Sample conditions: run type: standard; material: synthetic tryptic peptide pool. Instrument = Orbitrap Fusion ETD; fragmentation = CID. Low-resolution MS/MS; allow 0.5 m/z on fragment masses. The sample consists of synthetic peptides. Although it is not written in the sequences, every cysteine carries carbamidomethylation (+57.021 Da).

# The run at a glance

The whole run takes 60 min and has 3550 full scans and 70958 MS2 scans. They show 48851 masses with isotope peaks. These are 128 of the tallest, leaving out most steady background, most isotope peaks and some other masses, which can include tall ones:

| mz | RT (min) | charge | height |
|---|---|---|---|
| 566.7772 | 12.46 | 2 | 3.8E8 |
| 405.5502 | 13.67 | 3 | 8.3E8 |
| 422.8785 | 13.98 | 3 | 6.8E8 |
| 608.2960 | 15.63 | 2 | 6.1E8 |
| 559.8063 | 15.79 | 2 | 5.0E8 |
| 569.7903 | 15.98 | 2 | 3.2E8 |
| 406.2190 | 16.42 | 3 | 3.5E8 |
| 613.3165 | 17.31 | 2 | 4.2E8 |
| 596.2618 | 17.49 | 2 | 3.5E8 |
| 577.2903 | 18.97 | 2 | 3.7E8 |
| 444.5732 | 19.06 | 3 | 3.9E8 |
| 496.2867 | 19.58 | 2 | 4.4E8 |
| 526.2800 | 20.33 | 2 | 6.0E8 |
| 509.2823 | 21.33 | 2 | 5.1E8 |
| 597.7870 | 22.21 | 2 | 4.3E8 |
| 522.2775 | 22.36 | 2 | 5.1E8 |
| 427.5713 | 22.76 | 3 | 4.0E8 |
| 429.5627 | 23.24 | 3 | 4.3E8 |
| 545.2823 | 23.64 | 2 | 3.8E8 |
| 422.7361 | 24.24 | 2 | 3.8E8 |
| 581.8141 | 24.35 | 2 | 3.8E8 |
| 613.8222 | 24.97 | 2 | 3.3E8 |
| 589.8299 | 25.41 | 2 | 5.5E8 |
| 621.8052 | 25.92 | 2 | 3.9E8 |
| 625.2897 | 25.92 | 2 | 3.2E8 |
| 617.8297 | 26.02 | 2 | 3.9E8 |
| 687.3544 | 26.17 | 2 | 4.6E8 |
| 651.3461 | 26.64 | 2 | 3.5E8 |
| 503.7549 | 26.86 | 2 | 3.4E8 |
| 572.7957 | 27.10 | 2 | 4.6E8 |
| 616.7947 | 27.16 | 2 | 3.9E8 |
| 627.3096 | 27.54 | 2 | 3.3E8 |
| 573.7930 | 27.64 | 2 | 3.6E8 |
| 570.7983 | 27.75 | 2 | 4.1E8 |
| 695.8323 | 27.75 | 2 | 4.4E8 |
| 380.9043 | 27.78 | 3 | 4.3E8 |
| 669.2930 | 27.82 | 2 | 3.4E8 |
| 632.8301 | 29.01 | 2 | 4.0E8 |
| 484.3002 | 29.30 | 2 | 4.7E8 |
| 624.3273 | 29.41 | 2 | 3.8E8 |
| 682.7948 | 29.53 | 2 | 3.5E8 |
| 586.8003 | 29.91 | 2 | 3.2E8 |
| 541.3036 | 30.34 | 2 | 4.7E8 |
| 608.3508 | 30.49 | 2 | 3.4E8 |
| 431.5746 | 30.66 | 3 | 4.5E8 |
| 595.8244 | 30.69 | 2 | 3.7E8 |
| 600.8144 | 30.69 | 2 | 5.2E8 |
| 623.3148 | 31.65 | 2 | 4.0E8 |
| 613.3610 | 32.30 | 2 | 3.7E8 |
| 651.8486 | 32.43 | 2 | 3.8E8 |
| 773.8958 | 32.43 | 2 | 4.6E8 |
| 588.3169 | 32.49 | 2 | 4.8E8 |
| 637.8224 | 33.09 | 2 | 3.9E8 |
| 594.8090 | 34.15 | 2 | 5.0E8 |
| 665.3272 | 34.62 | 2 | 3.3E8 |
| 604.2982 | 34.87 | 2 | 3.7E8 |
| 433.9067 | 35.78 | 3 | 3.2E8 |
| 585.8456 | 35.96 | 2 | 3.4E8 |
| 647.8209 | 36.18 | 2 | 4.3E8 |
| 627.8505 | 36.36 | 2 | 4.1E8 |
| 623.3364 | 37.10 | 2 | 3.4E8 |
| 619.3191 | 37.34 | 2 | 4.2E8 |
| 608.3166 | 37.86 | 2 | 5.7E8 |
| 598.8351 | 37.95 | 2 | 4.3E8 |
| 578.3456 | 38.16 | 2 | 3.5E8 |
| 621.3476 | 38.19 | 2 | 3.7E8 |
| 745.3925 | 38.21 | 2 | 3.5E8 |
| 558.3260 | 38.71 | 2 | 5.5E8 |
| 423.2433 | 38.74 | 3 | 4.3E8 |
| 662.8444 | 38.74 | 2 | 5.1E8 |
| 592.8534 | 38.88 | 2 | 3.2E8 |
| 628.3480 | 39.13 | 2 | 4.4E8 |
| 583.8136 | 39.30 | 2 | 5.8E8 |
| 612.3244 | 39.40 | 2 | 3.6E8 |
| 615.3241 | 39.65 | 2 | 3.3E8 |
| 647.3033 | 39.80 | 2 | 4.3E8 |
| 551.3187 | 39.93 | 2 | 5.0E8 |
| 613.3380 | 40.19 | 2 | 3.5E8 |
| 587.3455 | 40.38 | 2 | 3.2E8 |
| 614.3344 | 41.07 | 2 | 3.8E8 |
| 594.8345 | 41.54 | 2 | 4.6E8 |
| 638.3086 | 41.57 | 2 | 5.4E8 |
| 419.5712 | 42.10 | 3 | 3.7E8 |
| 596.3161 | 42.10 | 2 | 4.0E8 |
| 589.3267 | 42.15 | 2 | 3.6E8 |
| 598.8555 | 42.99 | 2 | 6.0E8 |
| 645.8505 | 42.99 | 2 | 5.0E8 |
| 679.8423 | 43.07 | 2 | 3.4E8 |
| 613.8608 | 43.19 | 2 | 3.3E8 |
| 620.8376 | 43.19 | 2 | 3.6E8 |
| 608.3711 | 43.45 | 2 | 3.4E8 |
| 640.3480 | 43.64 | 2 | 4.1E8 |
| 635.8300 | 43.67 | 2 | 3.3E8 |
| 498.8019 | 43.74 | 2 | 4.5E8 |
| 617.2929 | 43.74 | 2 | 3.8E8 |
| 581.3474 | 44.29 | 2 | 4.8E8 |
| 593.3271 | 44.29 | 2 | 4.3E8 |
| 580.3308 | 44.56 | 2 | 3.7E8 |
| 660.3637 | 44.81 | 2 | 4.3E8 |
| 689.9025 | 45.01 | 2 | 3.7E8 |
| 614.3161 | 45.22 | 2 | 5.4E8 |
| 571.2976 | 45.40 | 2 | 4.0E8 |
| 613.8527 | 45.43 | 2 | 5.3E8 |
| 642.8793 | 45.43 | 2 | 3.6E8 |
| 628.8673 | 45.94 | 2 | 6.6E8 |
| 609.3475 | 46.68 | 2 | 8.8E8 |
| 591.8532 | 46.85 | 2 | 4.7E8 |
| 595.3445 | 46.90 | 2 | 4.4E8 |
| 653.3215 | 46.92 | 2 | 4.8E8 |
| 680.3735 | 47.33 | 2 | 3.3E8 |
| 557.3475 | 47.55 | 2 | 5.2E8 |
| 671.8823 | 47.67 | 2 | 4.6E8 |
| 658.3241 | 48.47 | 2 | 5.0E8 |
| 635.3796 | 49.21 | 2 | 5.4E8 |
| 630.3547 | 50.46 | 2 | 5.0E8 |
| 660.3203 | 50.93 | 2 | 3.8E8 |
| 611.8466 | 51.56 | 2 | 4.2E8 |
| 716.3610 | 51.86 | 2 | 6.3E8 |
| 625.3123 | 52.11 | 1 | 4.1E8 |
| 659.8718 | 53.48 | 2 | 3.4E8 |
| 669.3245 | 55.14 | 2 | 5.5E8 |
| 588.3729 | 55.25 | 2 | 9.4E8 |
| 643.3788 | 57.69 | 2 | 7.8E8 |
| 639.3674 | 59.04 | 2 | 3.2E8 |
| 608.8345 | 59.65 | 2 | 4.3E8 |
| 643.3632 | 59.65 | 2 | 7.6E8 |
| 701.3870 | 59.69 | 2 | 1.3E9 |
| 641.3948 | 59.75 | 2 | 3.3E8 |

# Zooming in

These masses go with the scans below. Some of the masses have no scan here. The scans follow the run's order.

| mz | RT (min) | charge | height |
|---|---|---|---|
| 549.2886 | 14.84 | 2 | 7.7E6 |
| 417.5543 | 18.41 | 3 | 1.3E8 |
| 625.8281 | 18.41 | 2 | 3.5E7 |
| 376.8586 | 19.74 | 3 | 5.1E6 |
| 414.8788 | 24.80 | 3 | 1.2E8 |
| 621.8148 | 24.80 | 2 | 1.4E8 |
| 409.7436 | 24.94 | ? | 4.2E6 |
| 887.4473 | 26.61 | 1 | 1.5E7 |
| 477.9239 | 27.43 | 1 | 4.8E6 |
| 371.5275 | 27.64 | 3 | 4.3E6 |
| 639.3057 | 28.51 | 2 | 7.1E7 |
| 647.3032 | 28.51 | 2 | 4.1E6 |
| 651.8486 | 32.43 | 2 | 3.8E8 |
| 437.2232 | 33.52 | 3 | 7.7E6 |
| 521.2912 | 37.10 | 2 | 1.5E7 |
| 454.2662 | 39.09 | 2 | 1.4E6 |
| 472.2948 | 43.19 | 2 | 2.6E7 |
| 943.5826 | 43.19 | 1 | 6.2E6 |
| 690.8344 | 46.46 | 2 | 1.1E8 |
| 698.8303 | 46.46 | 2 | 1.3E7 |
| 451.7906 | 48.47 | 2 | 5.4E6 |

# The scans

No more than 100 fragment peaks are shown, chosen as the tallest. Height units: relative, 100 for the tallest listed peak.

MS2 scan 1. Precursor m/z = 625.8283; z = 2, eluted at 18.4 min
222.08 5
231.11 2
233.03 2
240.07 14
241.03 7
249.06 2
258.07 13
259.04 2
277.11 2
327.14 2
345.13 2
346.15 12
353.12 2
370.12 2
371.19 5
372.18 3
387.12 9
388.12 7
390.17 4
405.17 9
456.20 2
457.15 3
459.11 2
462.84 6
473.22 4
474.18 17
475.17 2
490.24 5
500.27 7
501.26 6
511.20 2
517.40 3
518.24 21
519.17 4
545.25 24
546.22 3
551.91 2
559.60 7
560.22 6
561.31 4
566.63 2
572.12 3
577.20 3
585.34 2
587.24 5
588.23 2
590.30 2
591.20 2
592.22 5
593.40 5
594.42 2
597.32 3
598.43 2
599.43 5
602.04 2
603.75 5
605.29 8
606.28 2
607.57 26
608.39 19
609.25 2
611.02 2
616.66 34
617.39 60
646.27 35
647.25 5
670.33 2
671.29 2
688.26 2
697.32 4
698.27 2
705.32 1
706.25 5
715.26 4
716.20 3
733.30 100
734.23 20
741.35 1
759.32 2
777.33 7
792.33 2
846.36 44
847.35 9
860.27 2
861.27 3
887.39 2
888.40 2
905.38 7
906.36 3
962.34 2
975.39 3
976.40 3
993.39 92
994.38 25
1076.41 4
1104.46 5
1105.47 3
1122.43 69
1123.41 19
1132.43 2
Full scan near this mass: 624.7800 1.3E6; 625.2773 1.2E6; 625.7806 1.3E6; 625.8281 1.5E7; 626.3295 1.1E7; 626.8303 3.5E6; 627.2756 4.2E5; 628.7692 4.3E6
Annotated peaks:
| m/z | ion |
|---|---|
| 733.30 | y7 |
| 993.39 | y9 |
| 1122.43 | y10 |
| 846.36 | y8 |
| 646.27 | y6 |
| 616.66 | prec-H2O 2+ |
| 994.38 | y9 isotope |
| 545.25 | y5 |
| 518.24 | b4 |
| 734.23 | y7 isotope |
| 1123.41 | y10 isotope |
| 474.18 | y4 |
| 240.07 | b2-H2O |
| 258.07 | b2 |
| 346.15 | y3 |
| 847.35 | y8 isotope |
| 387.12 | b3-H2O |
| 405.17 | b3 |
| 605.29 | b5 |
| 905.38 | b8 |
| 500.27 | b4-H2O |
| 777.33 | b7 |
| 647.25 | y6 isotope |
| 587.24 | b5-H2O |
| 1104.46 | y10-H2O |
| 706.25 | b6 |
| 490.24 | a4 |
| 519.17 | b4 isotope |
| 715.26 | y7-H2O |
| 1076.41 | b10 |
| 457.15 | y4-NH3 |
| 906.36 | b8 isotope |
| 546.22 | y5 isotope |
| 975.39 | y9-H2O |
| 759.32 | b7-H2O |
| 456.20 | y4-H2O |
| 688.26 | b6-H2O |
| 475.17 | y4 isotope |
| 606.28 | b5 isotope |
Putative peptide: KEFLSTAQGNR (0.99)

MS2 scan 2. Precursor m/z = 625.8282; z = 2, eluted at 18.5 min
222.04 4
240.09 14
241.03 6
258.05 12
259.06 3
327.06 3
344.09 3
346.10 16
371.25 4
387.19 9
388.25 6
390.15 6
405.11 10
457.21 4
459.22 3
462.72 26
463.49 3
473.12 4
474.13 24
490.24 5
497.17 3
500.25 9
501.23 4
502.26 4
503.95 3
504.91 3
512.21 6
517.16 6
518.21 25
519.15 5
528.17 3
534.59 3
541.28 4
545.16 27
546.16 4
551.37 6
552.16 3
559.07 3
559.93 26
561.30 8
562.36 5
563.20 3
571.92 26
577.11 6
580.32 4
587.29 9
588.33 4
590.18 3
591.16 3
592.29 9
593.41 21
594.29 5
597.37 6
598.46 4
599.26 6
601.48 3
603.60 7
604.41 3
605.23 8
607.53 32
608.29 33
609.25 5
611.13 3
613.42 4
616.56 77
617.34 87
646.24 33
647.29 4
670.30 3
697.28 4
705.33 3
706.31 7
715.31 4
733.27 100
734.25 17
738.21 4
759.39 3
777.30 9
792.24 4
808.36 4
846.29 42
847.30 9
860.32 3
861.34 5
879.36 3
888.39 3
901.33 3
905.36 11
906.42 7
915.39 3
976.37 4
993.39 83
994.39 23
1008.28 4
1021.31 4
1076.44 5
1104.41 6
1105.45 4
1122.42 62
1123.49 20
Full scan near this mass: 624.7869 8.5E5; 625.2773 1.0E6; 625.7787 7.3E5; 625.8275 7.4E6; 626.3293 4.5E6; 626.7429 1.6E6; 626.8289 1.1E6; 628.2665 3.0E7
The same precursor as scan 1 and at about the same time. Shared peaks include scan 1's y3, y4, y5, y6, y7, y8, y9 and y10.
Annotated peaks:
| m/z | ion |
|---|---|
| 733.27 | y7 |
| 993.39 | y9 |
| 616.56 | prec-H2O 2+ |
| 1122.42 | y10 |
| 846.29 | y8 |
| 646.24 | y6 |
| 545.16 | y5 |
| 518.21 | b4 |
| 474.13 | y4 |
| 994.39 | y9 isotope |
| 1123.49 | y10 isotope |
| 734.25 | y7 isotope |
| 346.10 | y3 |
| 240.09 | b2-H2O |
| 258.05 | b2 |
| 905.36 | b8 |
| 405.11 | b3 |
| 847.30 | y8 isotope |
| 500.25 | b4-H2O |
| 587.29 | b5-H2O |
| 387.19 | b3-H2O |
| 777.30 | b7 |
| 605.23 | b5 |
| 706.31 | b6 |
| 906.42 | b8 isotope |
| 1104.41 | y10-H2O |
| 519.15 | b4 isotope |
| 490.24 | a4 |
| 1076.44 | b10 |
| 546.16 | y5 isotope |
| 976.37 | y9-NH3 |
| 647.29 | y6 isotope |
| 588.33 | b5-H2O isotope |
| 715.31 | y7-H2O |
| 759.39 | b7-H2O |
| 528.17 | y5-NH3 |
| 888.39 | b8-NH3 |
Putative peptide: KEFLSTAQGNR (0.99)

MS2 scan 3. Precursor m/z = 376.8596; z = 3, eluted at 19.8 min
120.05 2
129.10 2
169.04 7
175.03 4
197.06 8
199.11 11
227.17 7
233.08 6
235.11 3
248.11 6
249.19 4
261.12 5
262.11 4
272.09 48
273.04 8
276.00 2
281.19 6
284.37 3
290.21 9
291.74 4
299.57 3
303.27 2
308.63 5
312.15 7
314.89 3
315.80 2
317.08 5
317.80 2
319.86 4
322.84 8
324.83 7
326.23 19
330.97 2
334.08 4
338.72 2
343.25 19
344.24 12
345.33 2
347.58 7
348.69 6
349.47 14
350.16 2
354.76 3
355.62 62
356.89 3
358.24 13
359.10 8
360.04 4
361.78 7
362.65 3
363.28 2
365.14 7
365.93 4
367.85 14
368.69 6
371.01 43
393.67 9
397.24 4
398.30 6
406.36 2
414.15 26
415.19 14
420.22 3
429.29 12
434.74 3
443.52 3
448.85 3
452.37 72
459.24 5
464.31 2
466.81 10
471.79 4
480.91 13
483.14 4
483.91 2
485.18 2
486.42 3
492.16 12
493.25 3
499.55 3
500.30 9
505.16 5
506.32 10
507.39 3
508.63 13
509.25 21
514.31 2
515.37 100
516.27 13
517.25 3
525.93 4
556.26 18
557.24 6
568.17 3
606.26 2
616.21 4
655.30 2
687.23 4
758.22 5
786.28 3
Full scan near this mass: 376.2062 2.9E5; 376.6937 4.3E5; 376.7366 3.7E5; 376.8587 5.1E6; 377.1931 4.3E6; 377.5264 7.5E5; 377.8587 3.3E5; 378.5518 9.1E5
Annotated peaks:
| m/z | ion |
|---|---|
| 515.37 | y9 2+ |
| 272.09 | y2 |
| 371.01 | prec-H2O 3+ |
| 414.15 | y4 |
| 343.25 | y3 |
| 358.24 | b6 2+ |
| 429.29 | b8 2+ |
| 466.81 | y8 2+ |
| 506.32 | y9-H2O 2+ |
| 393.67 | b7 2+ |
| 197.06 | b2 |
| 334.08 | b3 |
| 175.03 | y1 |
| 786.28 | b7 |
| 568.17 | b5 |
| 120.05 | Imm-F |
Putative peptide: VPHFSM[Oxidation]AAPR (0.99)

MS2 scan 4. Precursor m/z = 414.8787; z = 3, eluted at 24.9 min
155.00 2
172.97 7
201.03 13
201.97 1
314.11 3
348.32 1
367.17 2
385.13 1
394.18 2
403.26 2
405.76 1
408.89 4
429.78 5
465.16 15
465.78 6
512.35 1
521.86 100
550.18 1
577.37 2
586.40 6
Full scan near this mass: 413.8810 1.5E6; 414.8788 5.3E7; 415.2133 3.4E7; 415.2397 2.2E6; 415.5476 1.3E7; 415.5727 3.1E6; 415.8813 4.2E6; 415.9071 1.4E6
Annotated peaks:
| m/z | ion |
|---|---|
| 521.86 | y9 2+ |
| 465.16 | y8 2+ |
| 201.03 | b2 |
| 172.97 | a2 |
| 586.40 | y10 2+ |
| 429.78 | y7 2+ |
| 408.89 | prec-H2O 3+ |
| 314.11 | b3 |
| 394.18 | y6 2+ |
Putative peptide: AELAAFQAEHR (0.99)

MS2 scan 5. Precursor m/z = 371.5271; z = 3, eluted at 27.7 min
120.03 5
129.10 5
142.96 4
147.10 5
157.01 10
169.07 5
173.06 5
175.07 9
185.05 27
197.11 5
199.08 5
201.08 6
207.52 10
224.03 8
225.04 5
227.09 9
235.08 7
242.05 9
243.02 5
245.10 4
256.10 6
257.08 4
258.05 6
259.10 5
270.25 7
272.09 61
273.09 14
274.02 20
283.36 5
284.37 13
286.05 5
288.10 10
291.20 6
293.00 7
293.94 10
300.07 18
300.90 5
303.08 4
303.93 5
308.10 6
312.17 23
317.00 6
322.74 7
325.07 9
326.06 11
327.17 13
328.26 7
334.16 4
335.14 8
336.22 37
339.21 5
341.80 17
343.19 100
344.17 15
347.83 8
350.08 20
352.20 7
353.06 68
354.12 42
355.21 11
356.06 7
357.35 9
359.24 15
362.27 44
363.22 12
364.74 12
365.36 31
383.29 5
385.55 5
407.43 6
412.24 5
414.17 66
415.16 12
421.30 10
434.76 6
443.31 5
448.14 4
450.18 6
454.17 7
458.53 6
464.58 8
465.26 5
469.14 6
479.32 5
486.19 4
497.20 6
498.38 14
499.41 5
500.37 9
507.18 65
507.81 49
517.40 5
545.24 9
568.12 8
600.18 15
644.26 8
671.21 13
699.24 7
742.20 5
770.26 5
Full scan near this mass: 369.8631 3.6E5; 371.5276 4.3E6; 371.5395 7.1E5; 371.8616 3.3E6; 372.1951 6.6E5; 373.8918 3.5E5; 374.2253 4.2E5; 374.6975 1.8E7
Compared with scan 3, this peptide measures about 16.00 Da lighter. The peaks in common include that scan's b2, b3, y1, y2, y3 and y4. Moved by the same mass, divided by the ion's charge: that scan's b6 2+ to 350.08, b7 to 770.26, b8 2+ to 421.30, y9 2+ to 507.18.
Annotated peaks:
| m/z | ion |
|---|---|
| 343.19 | y3 |
| 414.17 | y4 |
| 507.18 | y9 2+ |
| 272.09 | y2 |
| 350.08 | b6 2+ |
| 415.16 | y4 isotope |
| 326.06 | y3-NH3 |
| 421.30 | b8 2+ |
| 207.52 | y4 2+ |
| 157.01 | y1-H2O |
| 545.24 | y5 |
| 325.07 | y3-H2O |
| 175.07 | y1 |
| 699.24 | b6 |
| 120.03 | Imm-F |
| 197.11 | b2 |
| 770.26 | b7 |
| 334.16 | b3 |
Putative peptide: VPHFSMAAPR (0.99)

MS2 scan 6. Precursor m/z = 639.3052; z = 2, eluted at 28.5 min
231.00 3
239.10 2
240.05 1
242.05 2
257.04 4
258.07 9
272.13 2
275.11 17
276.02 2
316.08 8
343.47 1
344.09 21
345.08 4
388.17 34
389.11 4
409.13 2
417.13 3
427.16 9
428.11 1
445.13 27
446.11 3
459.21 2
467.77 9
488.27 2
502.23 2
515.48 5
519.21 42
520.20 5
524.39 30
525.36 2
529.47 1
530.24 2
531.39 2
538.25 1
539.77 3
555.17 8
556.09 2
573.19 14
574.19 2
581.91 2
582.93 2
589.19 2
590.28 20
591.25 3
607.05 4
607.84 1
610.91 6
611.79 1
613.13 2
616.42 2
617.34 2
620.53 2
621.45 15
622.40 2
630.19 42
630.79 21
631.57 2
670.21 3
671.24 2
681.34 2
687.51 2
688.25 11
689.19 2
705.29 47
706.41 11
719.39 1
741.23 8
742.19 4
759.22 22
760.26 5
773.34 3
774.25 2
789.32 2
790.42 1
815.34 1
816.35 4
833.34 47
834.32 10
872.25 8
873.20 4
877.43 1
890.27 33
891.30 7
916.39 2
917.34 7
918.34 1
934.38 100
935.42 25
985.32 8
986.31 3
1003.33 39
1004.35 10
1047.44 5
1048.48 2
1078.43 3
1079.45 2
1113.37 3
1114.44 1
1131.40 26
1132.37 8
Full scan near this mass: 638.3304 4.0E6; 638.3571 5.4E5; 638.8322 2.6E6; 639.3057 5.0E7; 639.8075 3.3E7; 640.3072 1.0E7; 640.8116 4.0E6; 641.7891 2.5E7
Annotated peaks:
| m/z | ion |
|---|---|
| 934.38 | y8 |
| 833.34 | y7 |
| 705.29 | y6 |
| 630.19 | prec-H2O 2+ |
| 519.21 | y4 |
| 1003.33 | b9 |
| 388.17 | y3 |
| 890.27 | b8 |
| 524.39 | y9 2+ |
| 445.13 | b4 |
| 1131.40 | b10 |
| 935.42 | y8 isotope |
| 759.22 | b7 |
| 344.09 | b3 |
| 590.28 | y5 |
| 275.11 | y2 |
| 573.19 | b5 |
| 688.25 | b6 |
| 706.41 | y6 isotope |
| 834.32 | y7 isotope |
| 1004.35 | b9 isotope |
| 467.77 | y8 2+ |
| 427.16 | b4-H2O |
| 258.07 | y2-NH3 |
| 985.32 | b9-H2O |
| 1132.37 | b10 isotope |
| 555.17 | b5-H2O |
| 741.23 | b7-H2O |
| 872.25 | b8-H2O |
| 316.08 | a3 |
| 891.30 | b8 isotope |
| 917.34 | y8-NH3 |
| 1047.44 | y9 |
| 760.26 | b7 isotope |
| 520.20 | y4 isotope |
| 816.35 | y7-NH3 |
| 389.11 | y3 isotope |
| 257.04 | y2-H2O |
| 591.25 | y5 isotope |
| 1113.37 | b10-H2O |
| 231.00 | b2 |
| 670.21 | b6-H2O |
| 446.11 | b4 isotope |
| 581.91 | y10 2+ |
| 574.19 | b5 isotope |
| 1048.48 | y9 isotope |
| 689.19 | b6 isotope |
| 918.34 | y8-NH3 isotope |
| 428.11 | b4-H2O isotope |
Putative peptide: DDITQDAMIQK (0.99)

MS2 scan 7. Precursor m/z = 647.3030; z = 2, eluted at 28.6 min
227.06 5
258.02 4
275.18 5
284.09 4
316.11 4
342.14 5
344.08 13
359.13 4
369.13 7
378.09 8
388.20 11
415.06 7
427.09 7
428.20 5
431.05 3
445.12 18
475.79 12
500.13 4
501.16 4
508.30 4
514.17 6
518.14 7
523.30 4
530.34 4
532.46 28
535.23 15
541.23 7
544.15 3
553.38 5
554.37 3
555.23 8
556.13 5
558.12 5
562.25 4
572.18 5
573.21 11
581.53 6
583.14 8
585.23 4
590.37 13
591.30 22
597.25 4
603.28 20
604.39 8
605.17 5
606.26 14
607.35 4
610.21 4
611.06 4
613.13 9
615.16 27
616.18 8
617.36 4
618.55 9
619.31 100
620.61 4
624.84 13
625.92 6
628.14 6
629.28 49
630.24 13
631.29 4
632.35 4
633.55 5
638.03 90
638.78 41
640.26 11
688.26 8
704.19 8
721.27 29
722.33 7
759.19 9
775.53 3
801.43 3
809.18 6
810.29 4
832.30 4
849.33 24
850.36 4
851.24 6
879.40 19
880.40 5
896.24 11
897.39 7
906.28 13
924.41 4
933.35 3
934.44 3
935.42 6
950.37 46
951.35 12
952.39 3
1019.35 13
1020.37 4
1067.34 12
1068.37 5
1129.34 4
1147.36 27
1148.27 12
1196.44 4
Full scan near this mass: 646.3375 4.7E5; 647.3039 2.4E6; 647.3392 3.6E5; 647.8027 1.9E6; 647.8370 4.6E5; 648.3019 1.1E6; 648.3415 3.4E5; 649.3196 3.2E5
Against scan 6, the neutral mass is about 16.00 Da heavier. The peaks in common include that scan's b3, b4, b5, b6, b7, y2 and y3. Shifted by that mass: that scan's b8 to 906.28, b9 to 1019.35, b10 to 1147.36, y4 to 535.23, y5 to 606.26.
Annotated peaks:
| m/z | ion |
|---|---|
| 638.03 | prec-H2O 2+ |
| 950.37 | y8 |
| 721.27 | y6 |
| 532.46 | y9 2+ |
| 1147.36 | b10 |
| 849.33 | y7 |
| 445.12 | b4 |
| 535.23 | y4 |
| 606.26 | y5 |
| 344.08 | b3 |
| 906.28 | b8 |
| 1019.35 | b9 |
| 951.35 | y8 isotope |
| 475.79 | y8 2+ |
| 1148.27 | b10 isotope |
| 388.20 | y3 |
| 573.21 | b5 |
| 759.19 | b7 |
| 555.23 | b5-H2O |
| 688.26 | b6 |
| 427.09 | b4-H2O |
| 722.33 | y6 isotope |
| 275.18 | y2 |
| 1129.34 | b10-H2O |
| 832.30 | y7-NH3 |
| 850.36 | y7 isotope |
| 316.11 | a3 |
| 1020.37 | b9 isotope |
| 607.35 | y5 isotope |
| 933.35 | y8-NH3 |
Putative peptide: DDITQDAM[Oxidation]IQK (0.99)

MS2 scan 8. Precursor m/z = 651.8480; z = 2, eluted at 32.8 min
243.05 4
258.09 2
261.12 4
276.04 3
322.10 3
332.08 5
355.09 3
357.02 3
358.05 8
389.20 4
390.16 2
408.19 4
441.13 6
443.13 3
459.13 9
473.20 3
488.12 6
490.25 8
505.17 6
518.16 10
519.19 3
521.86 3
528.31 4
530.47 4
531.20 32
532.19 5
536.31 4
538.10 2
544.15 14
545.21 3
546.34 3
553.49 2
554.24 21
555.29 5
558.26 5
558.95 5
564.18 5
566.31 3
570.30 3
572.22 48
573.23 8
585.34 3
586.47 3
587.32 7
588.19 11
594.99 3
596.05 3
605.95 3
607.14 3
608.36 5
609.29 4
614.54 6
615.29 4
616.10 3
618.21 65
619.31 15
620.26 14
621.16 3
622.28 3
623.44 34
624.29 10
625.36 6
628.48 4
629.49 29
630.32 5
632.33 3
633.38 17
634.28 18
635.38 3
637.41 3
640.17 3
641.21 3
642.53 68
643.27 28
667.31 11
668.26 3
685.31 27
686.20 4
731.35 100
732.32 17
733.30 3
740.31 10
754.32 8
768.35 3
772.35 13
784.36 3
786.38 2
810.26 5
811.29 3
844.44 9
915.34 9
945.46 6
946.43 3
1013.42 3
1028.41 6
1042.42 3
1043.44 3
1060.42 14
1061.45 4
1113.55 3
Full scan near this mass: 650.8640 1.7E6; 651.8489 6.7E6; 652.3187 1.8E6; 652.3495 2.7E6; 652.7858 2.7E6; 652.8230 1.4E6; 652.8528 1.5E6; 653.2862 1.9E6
Annotated peaks:
| m/z | ion |
|---|---|
| 731.35 | y7 |
| 642.53 | prec-H2O 2+ |
| 618.21 | y6 |
| 572.22 | b5 |
| 531.20 | y5 |
| 685.31 | b6 |
| 554.24 | b5-H2O |
| 732.32 | y7 isotope |
| 619.31 | y6 isotope |
| 1060.42 | y10 |
| 544.15 | a5 |
| 772.35 | b7 |
| 667.31 | b6-H2O |
| 844.44 | y8 |
| 459.13 | b4 |
| 754.32 | b7-H2O |
| 573.23 | b5 isotope |
| 358.05 | b3 |
| 441.13 | b4-H2O |
| 945.46 | y9 |
| 532.19 | y5 isotope |
| 555.29 | b5-H2O isotope |
| 686.20 | b6 isotope |
| 243.05 | b2 |
| 1061.45 | y10 isotope |
| 946.43 | y9 isotope |
| 668.26 | b6-H2O isotope |
| 1043.44 | y10-NH3 |
Putative peptide: LEDTILSPTASR (0.99)

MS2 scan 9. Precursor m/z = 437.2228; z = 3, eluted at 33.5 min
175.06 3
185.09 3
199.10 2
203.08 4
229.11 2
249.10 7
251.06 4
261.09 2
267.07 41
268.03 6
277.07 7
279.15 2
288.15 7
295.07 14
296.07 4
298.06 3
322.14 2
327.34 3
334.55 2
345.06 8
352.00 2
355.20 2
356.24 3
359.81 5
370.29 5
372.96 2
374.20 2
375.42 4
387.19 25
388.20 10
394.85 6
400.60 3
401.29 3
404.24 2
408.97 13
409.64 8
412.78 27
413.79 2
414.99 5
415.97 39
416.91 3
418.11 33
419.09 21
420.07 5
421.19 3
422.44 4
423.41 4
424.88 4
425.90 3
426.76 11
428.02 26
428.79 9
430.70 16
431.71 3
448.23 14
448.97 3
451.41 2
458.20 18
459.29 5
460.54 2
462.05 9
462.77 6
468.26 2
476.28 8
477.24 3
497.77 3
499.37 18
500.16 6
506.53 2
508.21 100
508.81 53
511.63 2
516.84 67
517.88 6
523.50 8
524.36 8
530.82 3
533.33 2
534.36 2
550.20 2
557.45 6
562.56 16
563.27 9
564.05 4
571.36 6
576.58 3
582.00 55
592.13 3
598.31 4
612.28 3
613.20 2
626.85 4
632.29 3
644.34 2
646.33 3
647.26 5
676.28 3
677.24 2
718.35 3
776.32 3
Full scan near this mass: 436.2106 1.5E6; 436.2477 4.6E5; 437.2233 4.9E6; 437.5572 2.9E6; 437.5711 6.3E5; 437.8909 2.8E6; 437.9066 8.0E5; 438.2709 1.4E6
Annotated peaks:
| m/z | ion |
|---|---|
| 508.21 | y8 2+ |
| 582.00 | y9 2+ |
| 267.07 | a2 |
| 428.02 | y7 2+ |
| 387.19 | y3 |
| 458.20 | y4 |
| 295.07 | b2 |
| 426.76 | b6 2+ |
| 462.05 | b7 2+ |
| 288.15 | y2 |
| 571.36 | y5 |
| 459.29 | y4 isotope |
| 592.13 | b4 |
| 175.06 | y1 |
| 718.35 | y6 |
Putative peptide: FFCHM[Oxidation]LAVIR (0.99)

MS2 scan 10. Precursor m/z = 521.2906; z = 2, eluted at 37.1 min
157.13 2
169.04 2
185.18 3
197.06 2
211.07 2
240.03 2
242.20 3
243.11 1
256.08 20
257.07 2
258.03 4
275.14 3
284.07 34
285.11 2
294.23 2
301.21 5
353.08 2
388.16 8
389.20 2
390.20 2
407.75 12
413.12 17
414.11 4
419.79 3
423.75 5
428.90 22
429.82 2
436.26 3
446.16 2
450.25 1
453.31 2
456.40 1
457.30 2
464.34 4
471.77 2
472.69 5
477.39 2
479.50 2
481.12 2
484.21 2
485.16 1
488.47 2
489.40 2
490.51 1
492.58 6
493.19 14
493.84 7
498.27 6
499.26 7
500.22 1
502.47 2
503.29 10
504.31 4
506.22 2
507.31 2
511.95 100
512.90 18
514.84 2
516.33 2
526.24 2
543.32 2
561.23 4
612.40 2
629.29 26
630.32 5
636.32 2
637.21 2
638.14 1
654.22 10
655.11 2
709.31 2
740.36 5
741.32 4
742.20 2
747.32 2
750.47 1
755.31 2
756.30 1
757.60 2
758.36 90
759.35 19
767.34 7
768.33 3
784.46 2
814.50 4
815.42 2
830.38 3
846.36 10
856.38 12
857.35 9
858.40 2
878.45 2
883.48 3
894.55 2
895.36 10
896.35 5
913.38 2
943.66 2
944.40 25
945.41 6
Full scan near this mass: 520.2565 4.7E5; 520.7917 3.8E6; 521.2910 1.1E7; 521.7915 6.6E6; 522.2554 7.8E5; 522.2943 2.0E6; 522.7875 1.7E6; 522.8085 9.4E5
Annotated peaks:
| m/z | ion |
|---|---|
| 511.95 | prec-H2O 2+ |
| 758.36 | y6 |
| 284.07 | b2 |
| 629.29 | y5 |
| 944.40 | y7 |
| 256.08 | a2 |
| 759.35 | y6 isotope |
| 413.12 | b3 |
| 654.22 | b5 |
| 895.36 | b7 |
| 388.16 | y3 |
| 499.26 | y4-NH3 |
| 767.34 | b6 |
| 945.41 | y7 isotope |
| 740.36 | y6-H2O |
| 896.35 | b7 isotope |
| 630.32 | y5 isotope |
| 472.69 | y7 2+ |
| 258.03 | y2-NH3 |
| 414.11 | b3 isotope |
| 768.33 | b6 isotope |
| 275.14 | y2 |
| 516.33 | y4 |
| 526.24 | b4 |
| 637.21 | b5-NH3 |
| 655.11 | b5 isotope |
| 389.20 | y3 isotope |
| 500.22 | y4-NH3 isotope |
Putative peptide: PWELQLQK (0.99)

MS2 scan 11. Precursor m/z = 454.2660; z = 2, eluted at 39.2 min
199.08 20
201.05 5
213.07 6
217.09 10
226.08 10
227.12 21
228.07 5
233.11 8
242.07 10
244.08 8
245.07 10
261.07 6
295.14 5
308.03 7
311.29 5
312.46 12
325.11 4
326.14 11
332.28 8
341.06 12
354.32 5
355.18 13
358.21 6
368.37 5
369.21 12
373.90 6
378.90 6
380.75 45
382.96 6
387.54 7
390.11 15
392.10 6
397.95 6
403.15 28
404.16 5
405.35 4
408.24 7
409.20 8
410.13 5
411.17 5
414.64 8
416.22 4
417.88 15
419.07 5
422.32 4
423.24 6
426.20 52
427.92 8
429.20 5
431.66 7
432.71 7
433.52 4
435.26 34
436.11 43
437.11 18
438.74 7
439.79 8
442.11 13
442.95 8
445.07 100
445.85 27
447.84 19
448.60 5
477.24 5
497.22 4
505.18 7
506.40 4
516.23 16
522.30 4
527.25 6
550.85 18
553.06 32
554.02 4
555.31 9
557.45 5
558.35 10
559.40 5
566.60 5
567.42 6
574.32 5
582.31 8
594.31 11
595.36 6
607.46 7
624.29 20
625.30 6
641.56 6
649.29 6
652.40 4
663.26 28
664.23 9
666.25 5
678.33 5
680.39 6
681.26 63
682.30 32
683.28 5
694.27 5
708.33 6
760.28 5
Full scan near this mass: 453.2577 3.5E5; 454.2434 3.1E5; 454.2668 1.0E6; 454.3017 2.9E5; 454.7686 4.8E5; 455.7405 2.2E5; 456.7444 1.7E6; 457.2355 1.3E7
Annotated peaks:
| m/z | ion |
|---|---|
| 445.07 | prec-H2O 2+ |
| 681.26 | y6 |
| 436.11 | b4-H2O |
| 682.30 | y6 isotope |
| 227.12 | b2 or y2-NH3 |
| 199.08 | a2 |
| 341.06 | b3 or y3 |
| 226.08 | y2-H2O |
| 244.08 | y2 |
Putative peptide: PENLLPPK (0.95)

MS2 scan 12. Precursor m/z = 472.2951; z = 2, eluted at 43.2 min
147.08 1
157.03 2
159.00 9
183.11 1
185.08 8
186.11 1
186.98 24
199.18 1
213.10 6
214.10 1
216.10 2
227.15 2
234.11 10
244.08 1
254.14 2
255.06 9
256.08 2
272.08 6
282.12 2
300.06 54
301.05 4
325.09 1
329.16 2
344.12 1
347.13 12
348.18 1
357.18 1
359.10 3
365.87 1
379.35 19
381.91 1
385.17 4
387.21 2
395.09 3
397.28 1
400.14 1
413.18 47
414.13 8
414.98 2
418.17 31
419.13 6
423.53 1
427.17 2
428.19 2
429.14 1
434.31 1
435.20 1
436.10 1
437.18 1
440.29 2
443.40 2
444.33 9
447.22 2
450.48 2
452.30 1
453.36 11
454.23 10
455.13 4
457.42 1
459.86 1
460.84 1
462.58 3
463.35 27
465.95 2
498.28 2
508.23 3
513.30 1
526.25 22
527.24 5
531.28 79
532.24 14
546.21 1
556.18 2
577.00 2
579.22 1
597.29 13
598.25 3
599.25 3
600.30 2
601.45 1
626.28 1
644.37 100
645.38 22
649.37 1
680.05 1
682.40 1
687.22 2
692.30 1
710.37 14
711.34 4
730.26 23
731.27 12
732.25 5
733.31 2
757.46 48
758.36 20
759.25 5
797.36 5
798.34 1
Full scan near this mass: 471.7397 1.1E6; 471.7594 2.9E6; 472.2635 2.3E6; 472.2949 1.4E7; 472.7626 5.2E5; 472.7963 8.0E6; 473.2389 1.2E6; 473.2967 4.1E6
Annotated peaks:
| m/z | ion |
|---|---|
| 644.37 | y6 |
| 531.28 | y5 |
| 300.06 | b3 |
| 757.46 | y7 |
| 413.18 | b4 |
| 418.17 | y4 |
| 463.35 | prec-H2O 2+ |
| 186.98 | b2 |
| 526.25 | b5 |
| 645.38 | y6 isotope |
| 758.36 | y7 isotope |
| 379.35 | y7 2+ |
| 710.37 | b7 |
| 532.24 | y5 isotope |
| 597.29 | b6 |
| 347.13 | y3 |
| 234.11 | y2 |
| 159.00 | a2 |
| 414.13 | b4 isotope |
| 272.08 | a3 |
| 419.13 | y4 isotope |
| 797.36 | b8 |
| 527.24 | b5 isotope |
| 385.17 | a4 |
| 711.34 | b7 isotope |
| 395.09 | b4-H2O |
| 598.25 | b6 isotope |
| 508.23 | b5-H2O |
| 498.28 | a5 |
| 798.34 | b8 isotope |
Putative peptide: DALLLAISK (0.99)

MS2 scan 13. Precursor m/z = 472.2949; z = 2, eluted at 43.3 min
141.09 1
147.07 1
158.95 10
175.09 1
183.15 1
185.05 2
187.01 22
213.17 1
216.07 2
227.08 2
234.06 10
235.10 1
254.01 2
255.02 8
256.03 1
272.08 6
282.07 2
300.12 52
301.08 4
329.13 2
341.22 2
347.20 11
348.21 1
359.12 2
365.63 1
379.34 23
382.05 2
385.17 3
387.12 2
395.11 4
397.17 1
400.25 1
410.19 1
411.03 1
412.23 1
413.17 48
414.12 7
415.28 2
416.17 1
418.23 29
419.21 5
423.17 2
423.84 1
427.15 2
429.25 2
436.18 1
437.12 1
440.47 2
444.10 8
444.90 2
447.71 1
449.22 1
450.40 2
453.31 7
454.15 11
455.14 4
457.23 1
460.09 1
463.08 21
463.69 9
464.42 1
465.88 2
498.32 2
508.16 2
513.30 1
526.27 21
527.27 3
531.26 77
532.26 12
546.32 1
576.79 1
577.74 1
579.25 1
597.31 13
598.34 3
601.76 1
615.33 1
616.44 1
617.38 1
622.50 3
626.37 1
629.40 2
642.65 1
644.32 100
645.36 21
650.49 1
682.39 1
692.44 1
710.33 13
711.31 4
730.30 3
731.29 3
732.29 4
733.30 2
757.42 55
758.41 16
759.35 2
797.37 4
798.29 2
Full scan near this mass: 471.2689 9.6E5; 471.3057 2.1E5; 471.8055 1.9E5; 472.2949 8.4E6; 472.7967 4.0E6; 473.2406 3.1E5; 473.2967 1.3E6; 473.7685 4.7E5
Same precursor as scan 12 and at about the same time. The peaks in common include scan 12's b8, y2, y3, y4, y5, y6, y7 and y7 2+.
Annotated peaks:
| m/z | ion |
|---|---|
| 644.32 | y6 |
| 531.26 | y5 |
| 757.42 | y7 |
| 300.12 | b3 |
| 413.17 | b4 |
| 418.23 | y4 |
| 379.34 | y7 2+ |
| 187.01 | b2 |
| 526.27 | b5 |
| 463.08 | prec-H2O 2+ |
| 645.36 | y6 isotope |
| 758.41 | y7 isotope |
| 710.33 | b7 |
| 597.31 | b6 |
| 532.26 | y5 isotope |
| 347.20 | y3 |
| 234.06 | y2 |
| 158.95 | a2 |
| 414.12 | b4 isotope |
| 272.08 | a3 |
| 419.21 | y4 isotope |
| 797.37 | b8 |
| 711.31 | b7 isotope |
| 395.11 | b4-H2O |
| 527.27 | b5 isotope |
| 385.17 | a4 |
| 598.34 | b6 isotope |
| 508.16 | b5-H2O |
| 498.32 | a5 |
| 282.07 | b3-H2O |
| 798.29 | b8 isotope |
Putative peptide: DALLLAISK (0.99)

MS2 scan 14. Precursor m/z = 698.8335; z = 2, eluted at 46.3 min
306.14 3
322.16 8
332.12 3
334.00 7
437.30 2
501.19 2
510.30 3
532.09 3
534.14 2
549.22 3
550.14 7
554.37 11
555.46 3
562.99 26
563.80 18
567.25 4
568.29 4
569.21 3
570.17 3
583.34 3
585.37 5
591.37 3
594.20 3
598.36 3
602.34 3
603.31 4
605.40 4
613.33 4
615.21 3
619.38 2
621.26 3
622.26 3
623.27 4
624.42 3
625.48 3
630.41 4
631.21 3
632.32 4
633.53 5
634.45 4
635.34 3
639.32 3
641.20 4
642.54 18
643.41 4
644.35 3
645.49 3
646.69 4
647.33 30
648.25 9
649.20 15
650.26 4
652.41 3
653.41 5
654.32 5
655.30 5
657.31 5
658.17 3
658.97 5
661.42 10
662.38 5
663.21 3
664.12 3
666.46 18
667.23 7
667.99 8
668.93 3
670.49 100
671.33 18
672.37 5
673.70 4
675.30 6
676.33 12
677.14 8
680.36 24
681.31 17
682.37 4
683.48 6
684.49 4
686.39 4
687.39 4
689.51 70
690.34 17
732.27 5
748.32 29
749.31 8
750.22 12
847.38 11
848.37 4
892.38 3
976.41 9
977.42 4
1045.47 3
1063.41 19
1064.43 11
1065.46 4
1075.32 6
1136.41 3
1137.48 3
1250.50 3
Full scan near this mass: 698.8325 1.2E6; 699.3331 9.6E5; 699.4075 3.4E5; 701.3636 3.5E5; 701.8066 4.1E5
Annotated peaks:
| m/z | ion |
|---|---|
| 689.51 | prec-H2O 2+ |
| 647.33 | y5 |
| 748.32 | y6 |
| 1063.41 | y9 |
| 649.20 | b5 |
| 750.22 | b6 |
| 847.38 | y7 |
| 1064.43 | y9 isotope |
| 648.25 | y5 isotope |
| 976.41 | y8 |
| 322.16 | y2 |
| 749.31 | y6 isotope |
| 334.00 | b2 |
| 1075.32 | b9 |
| 732.27 | b6-H2O |
| 848.37 | y7 isotope |
| 977.42 | y8 isotope |
| 650.26 | b5 isotope |
| 532.09 | b4-H2O |
| 306.14 | a2 |
| 1045.47 | y9-H2O |
Putative peptide: M[Oxidation]WSEVTPLDFR (0.98)

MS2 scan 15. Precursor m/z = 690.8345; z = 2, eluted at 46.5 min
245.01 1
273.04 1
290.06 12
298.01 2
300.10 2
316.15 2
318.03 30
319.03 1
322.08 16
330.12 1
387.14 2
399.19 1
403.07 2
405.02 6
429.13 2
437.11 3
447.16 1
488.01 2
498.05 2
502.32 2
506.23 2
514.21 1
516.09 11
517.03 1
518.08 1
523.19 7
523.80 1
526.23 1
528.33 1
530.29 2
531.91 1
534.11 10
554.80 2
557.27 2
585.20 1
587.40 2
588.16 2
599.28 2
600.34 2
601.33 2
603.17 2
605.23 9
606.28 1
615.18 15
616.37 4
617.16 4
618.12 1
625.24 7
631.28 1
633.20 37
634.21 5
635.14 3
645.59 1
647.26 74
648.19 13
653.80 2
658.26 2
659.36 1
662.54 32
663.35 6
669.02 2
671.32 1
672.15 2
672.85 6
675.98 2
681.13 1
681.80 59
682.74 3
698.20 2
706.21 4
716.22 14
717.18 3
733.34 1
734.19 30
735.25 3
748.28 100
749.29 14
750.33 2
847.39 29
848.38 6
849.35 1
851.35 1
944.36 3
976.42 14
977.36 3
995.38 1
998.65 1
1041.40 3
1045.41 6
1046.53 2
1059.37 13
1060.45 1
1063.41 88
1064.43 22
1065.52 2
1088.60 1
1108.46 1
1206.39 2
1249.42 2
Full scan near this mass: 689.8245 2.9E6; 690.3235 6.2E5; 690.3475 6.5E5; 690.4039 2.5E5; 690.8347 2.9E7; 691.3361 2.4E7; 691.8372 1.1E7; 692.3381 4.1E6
Compared with scan 14, this peptide measures about 16.00 Da lighter. The peaks in common include that scan's y2, y5, y6, y7, y8 and y9. Shifted by that mass: that scan's b2 to 318.03, b5 to 633.20, b6 to 734.19, b9 to 1059.37.
Annotated peaks:
| m/z | ion |
|---|---|
| 748.28 | y6 |
| 1063.41 | y9 |
| 647.26 | y5 |
| 681.80 | prec-H2O 2+ |
| 633.20 | b5 |
| 318.03 | b2 |
| 734.19 | b6 |
| 847.39 | y7 |
| 1064.43 | y9 isotope |
| 322.08 | y2 |
| 615.18 | b5-H2O |
| 716.22 | b6-H2O |
| 976.42 | y8 |
| 749.29 | y6 isotope |
| 1059.37 | b9 |
| 648.19 | y5 isotope |
| 290.06 | a2 |
| 516.09 | b4-H2O |
| 534.11 | b4 |
| 605.23 | a5 |
| 523.19 | y9-H2O 2+ |
| 625.24 | y10 2+ |
| 1045.41 | y9-H2O |
| 848.38 | y7 isotope |
| 405.02 | b3 |
| 634.21 | b5 isotope |
| 616.37 | b5-H2O isotope |
| 706.21 | a6 |
| 437.11 | y3 |
| 977.36 | y8 isotope |
| 1041.40 | b9-H2O |
| 735.25 | b6 isotope |
| 944.36 | b8 |
| 717.18 | b6-H2O isotope |
| 1046.53 | y9-H2O isotope |
| 1060.45 | b9 isotope |
| 517.03 | b4-H2O isotope |
Putative peptide: MWSEVTPLDFR (0.99)

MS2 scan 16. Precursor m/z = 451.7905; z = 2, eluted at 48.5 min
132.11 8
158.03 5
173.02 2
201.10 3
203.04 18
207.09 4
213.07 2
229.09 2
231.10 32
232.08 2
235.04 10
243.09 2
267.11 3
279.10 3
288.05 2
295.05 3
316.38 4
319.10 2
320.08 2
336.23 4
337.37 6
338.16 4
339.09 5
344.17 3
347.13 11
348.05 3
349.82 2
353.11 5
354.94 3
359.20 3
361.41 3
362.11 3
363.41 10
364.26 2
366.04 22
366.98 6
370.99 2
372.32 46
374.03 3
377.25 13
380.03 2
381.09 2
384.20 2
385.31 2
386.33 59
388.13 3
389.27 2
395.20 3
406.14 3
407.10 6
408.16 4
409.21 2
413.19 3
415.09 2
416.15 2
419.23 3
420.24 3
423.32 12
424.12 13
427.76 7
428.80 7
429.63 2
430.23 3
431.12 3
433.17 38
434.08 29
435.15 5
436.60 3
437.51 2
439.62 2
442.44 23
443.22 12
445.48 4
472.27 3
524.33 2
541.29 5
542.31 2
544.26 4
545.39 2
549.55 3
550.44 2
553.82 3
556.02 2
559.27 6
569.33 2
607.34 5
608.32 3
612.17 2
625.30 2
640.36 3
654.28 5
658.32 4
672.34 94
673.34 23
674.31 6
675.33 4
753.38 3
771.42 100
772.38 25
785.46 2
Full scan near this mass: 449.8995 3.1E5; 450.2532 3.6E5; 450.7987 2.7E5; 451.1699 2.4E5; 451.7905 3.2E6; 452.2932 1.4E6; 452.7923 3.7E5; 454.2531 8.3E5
Annotated peaks:
| m/z | ion |
|---|---|
| 771.42 | y7 or b7 |
| 672.34 | y6 or b6 |
| 386.33 | y7 2+ or b7 2+ |
| 231.10 | y2 or b2 |
| 203.04 | a2 |
| 377.25 | y7-H2O 2+ or b7-H2O 2+ |
| 132.11 | y1 |
| 559.27 | b5 |
| 541.29 | b5-H2O |
| 544.26 | y5 |
| 359.20 | b3 |
| 413.19 | y4-H2O |
| 344.17 | y3 |
| 472.27 | b4 |
Putative peptide: MVKLSIVL (0.80) / VMKLSIVL (0.15)
The peaks leave doubt about the order of one residue pair.

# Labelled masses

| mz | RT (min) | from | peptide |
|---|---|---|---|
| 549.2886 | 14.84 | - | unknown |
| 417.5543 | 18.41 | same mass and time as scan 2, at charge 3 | KEFLSTAQGNR |
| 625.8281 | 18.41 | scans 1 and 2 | KEFLSTAQGNR |
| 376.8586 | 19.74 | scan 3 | VPHFSM[Oxidation]AAPR |
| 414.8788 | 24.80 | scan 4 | AELAAFQAEHR |
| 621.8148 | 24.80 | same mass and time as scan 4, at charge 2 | AELAAFQAEHR |
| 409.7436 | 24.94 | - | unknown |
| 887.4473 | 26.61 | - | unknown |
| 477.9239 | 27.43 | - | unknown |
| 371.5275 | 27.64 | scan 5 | VPHFSMAAPR |
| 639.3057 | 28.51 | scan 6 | DDITQDAMIQK |
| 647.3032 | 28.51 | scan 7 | DDITQDAM[Oxidation]IQK |
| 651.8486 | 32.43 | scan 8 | LEDTILSPTASR |
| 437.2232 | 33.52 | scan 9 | FFCHM[Oxidation]LAVIR |
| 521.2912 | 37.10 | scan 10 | PWELQLQK |
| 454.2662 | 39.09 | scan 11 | PENLLPPK |
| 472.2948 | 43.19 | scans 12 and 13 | DALLLAISK |
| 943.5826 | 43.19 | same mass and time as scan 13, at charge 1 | DALLLAISK |
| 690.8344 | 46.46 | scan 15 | MWSEVTPLDFR |
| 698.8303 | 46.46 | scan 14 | M[Oxidation]WSEVTPLDFR |
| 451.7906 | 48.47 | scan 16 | MVKLSIVL (uncertain) |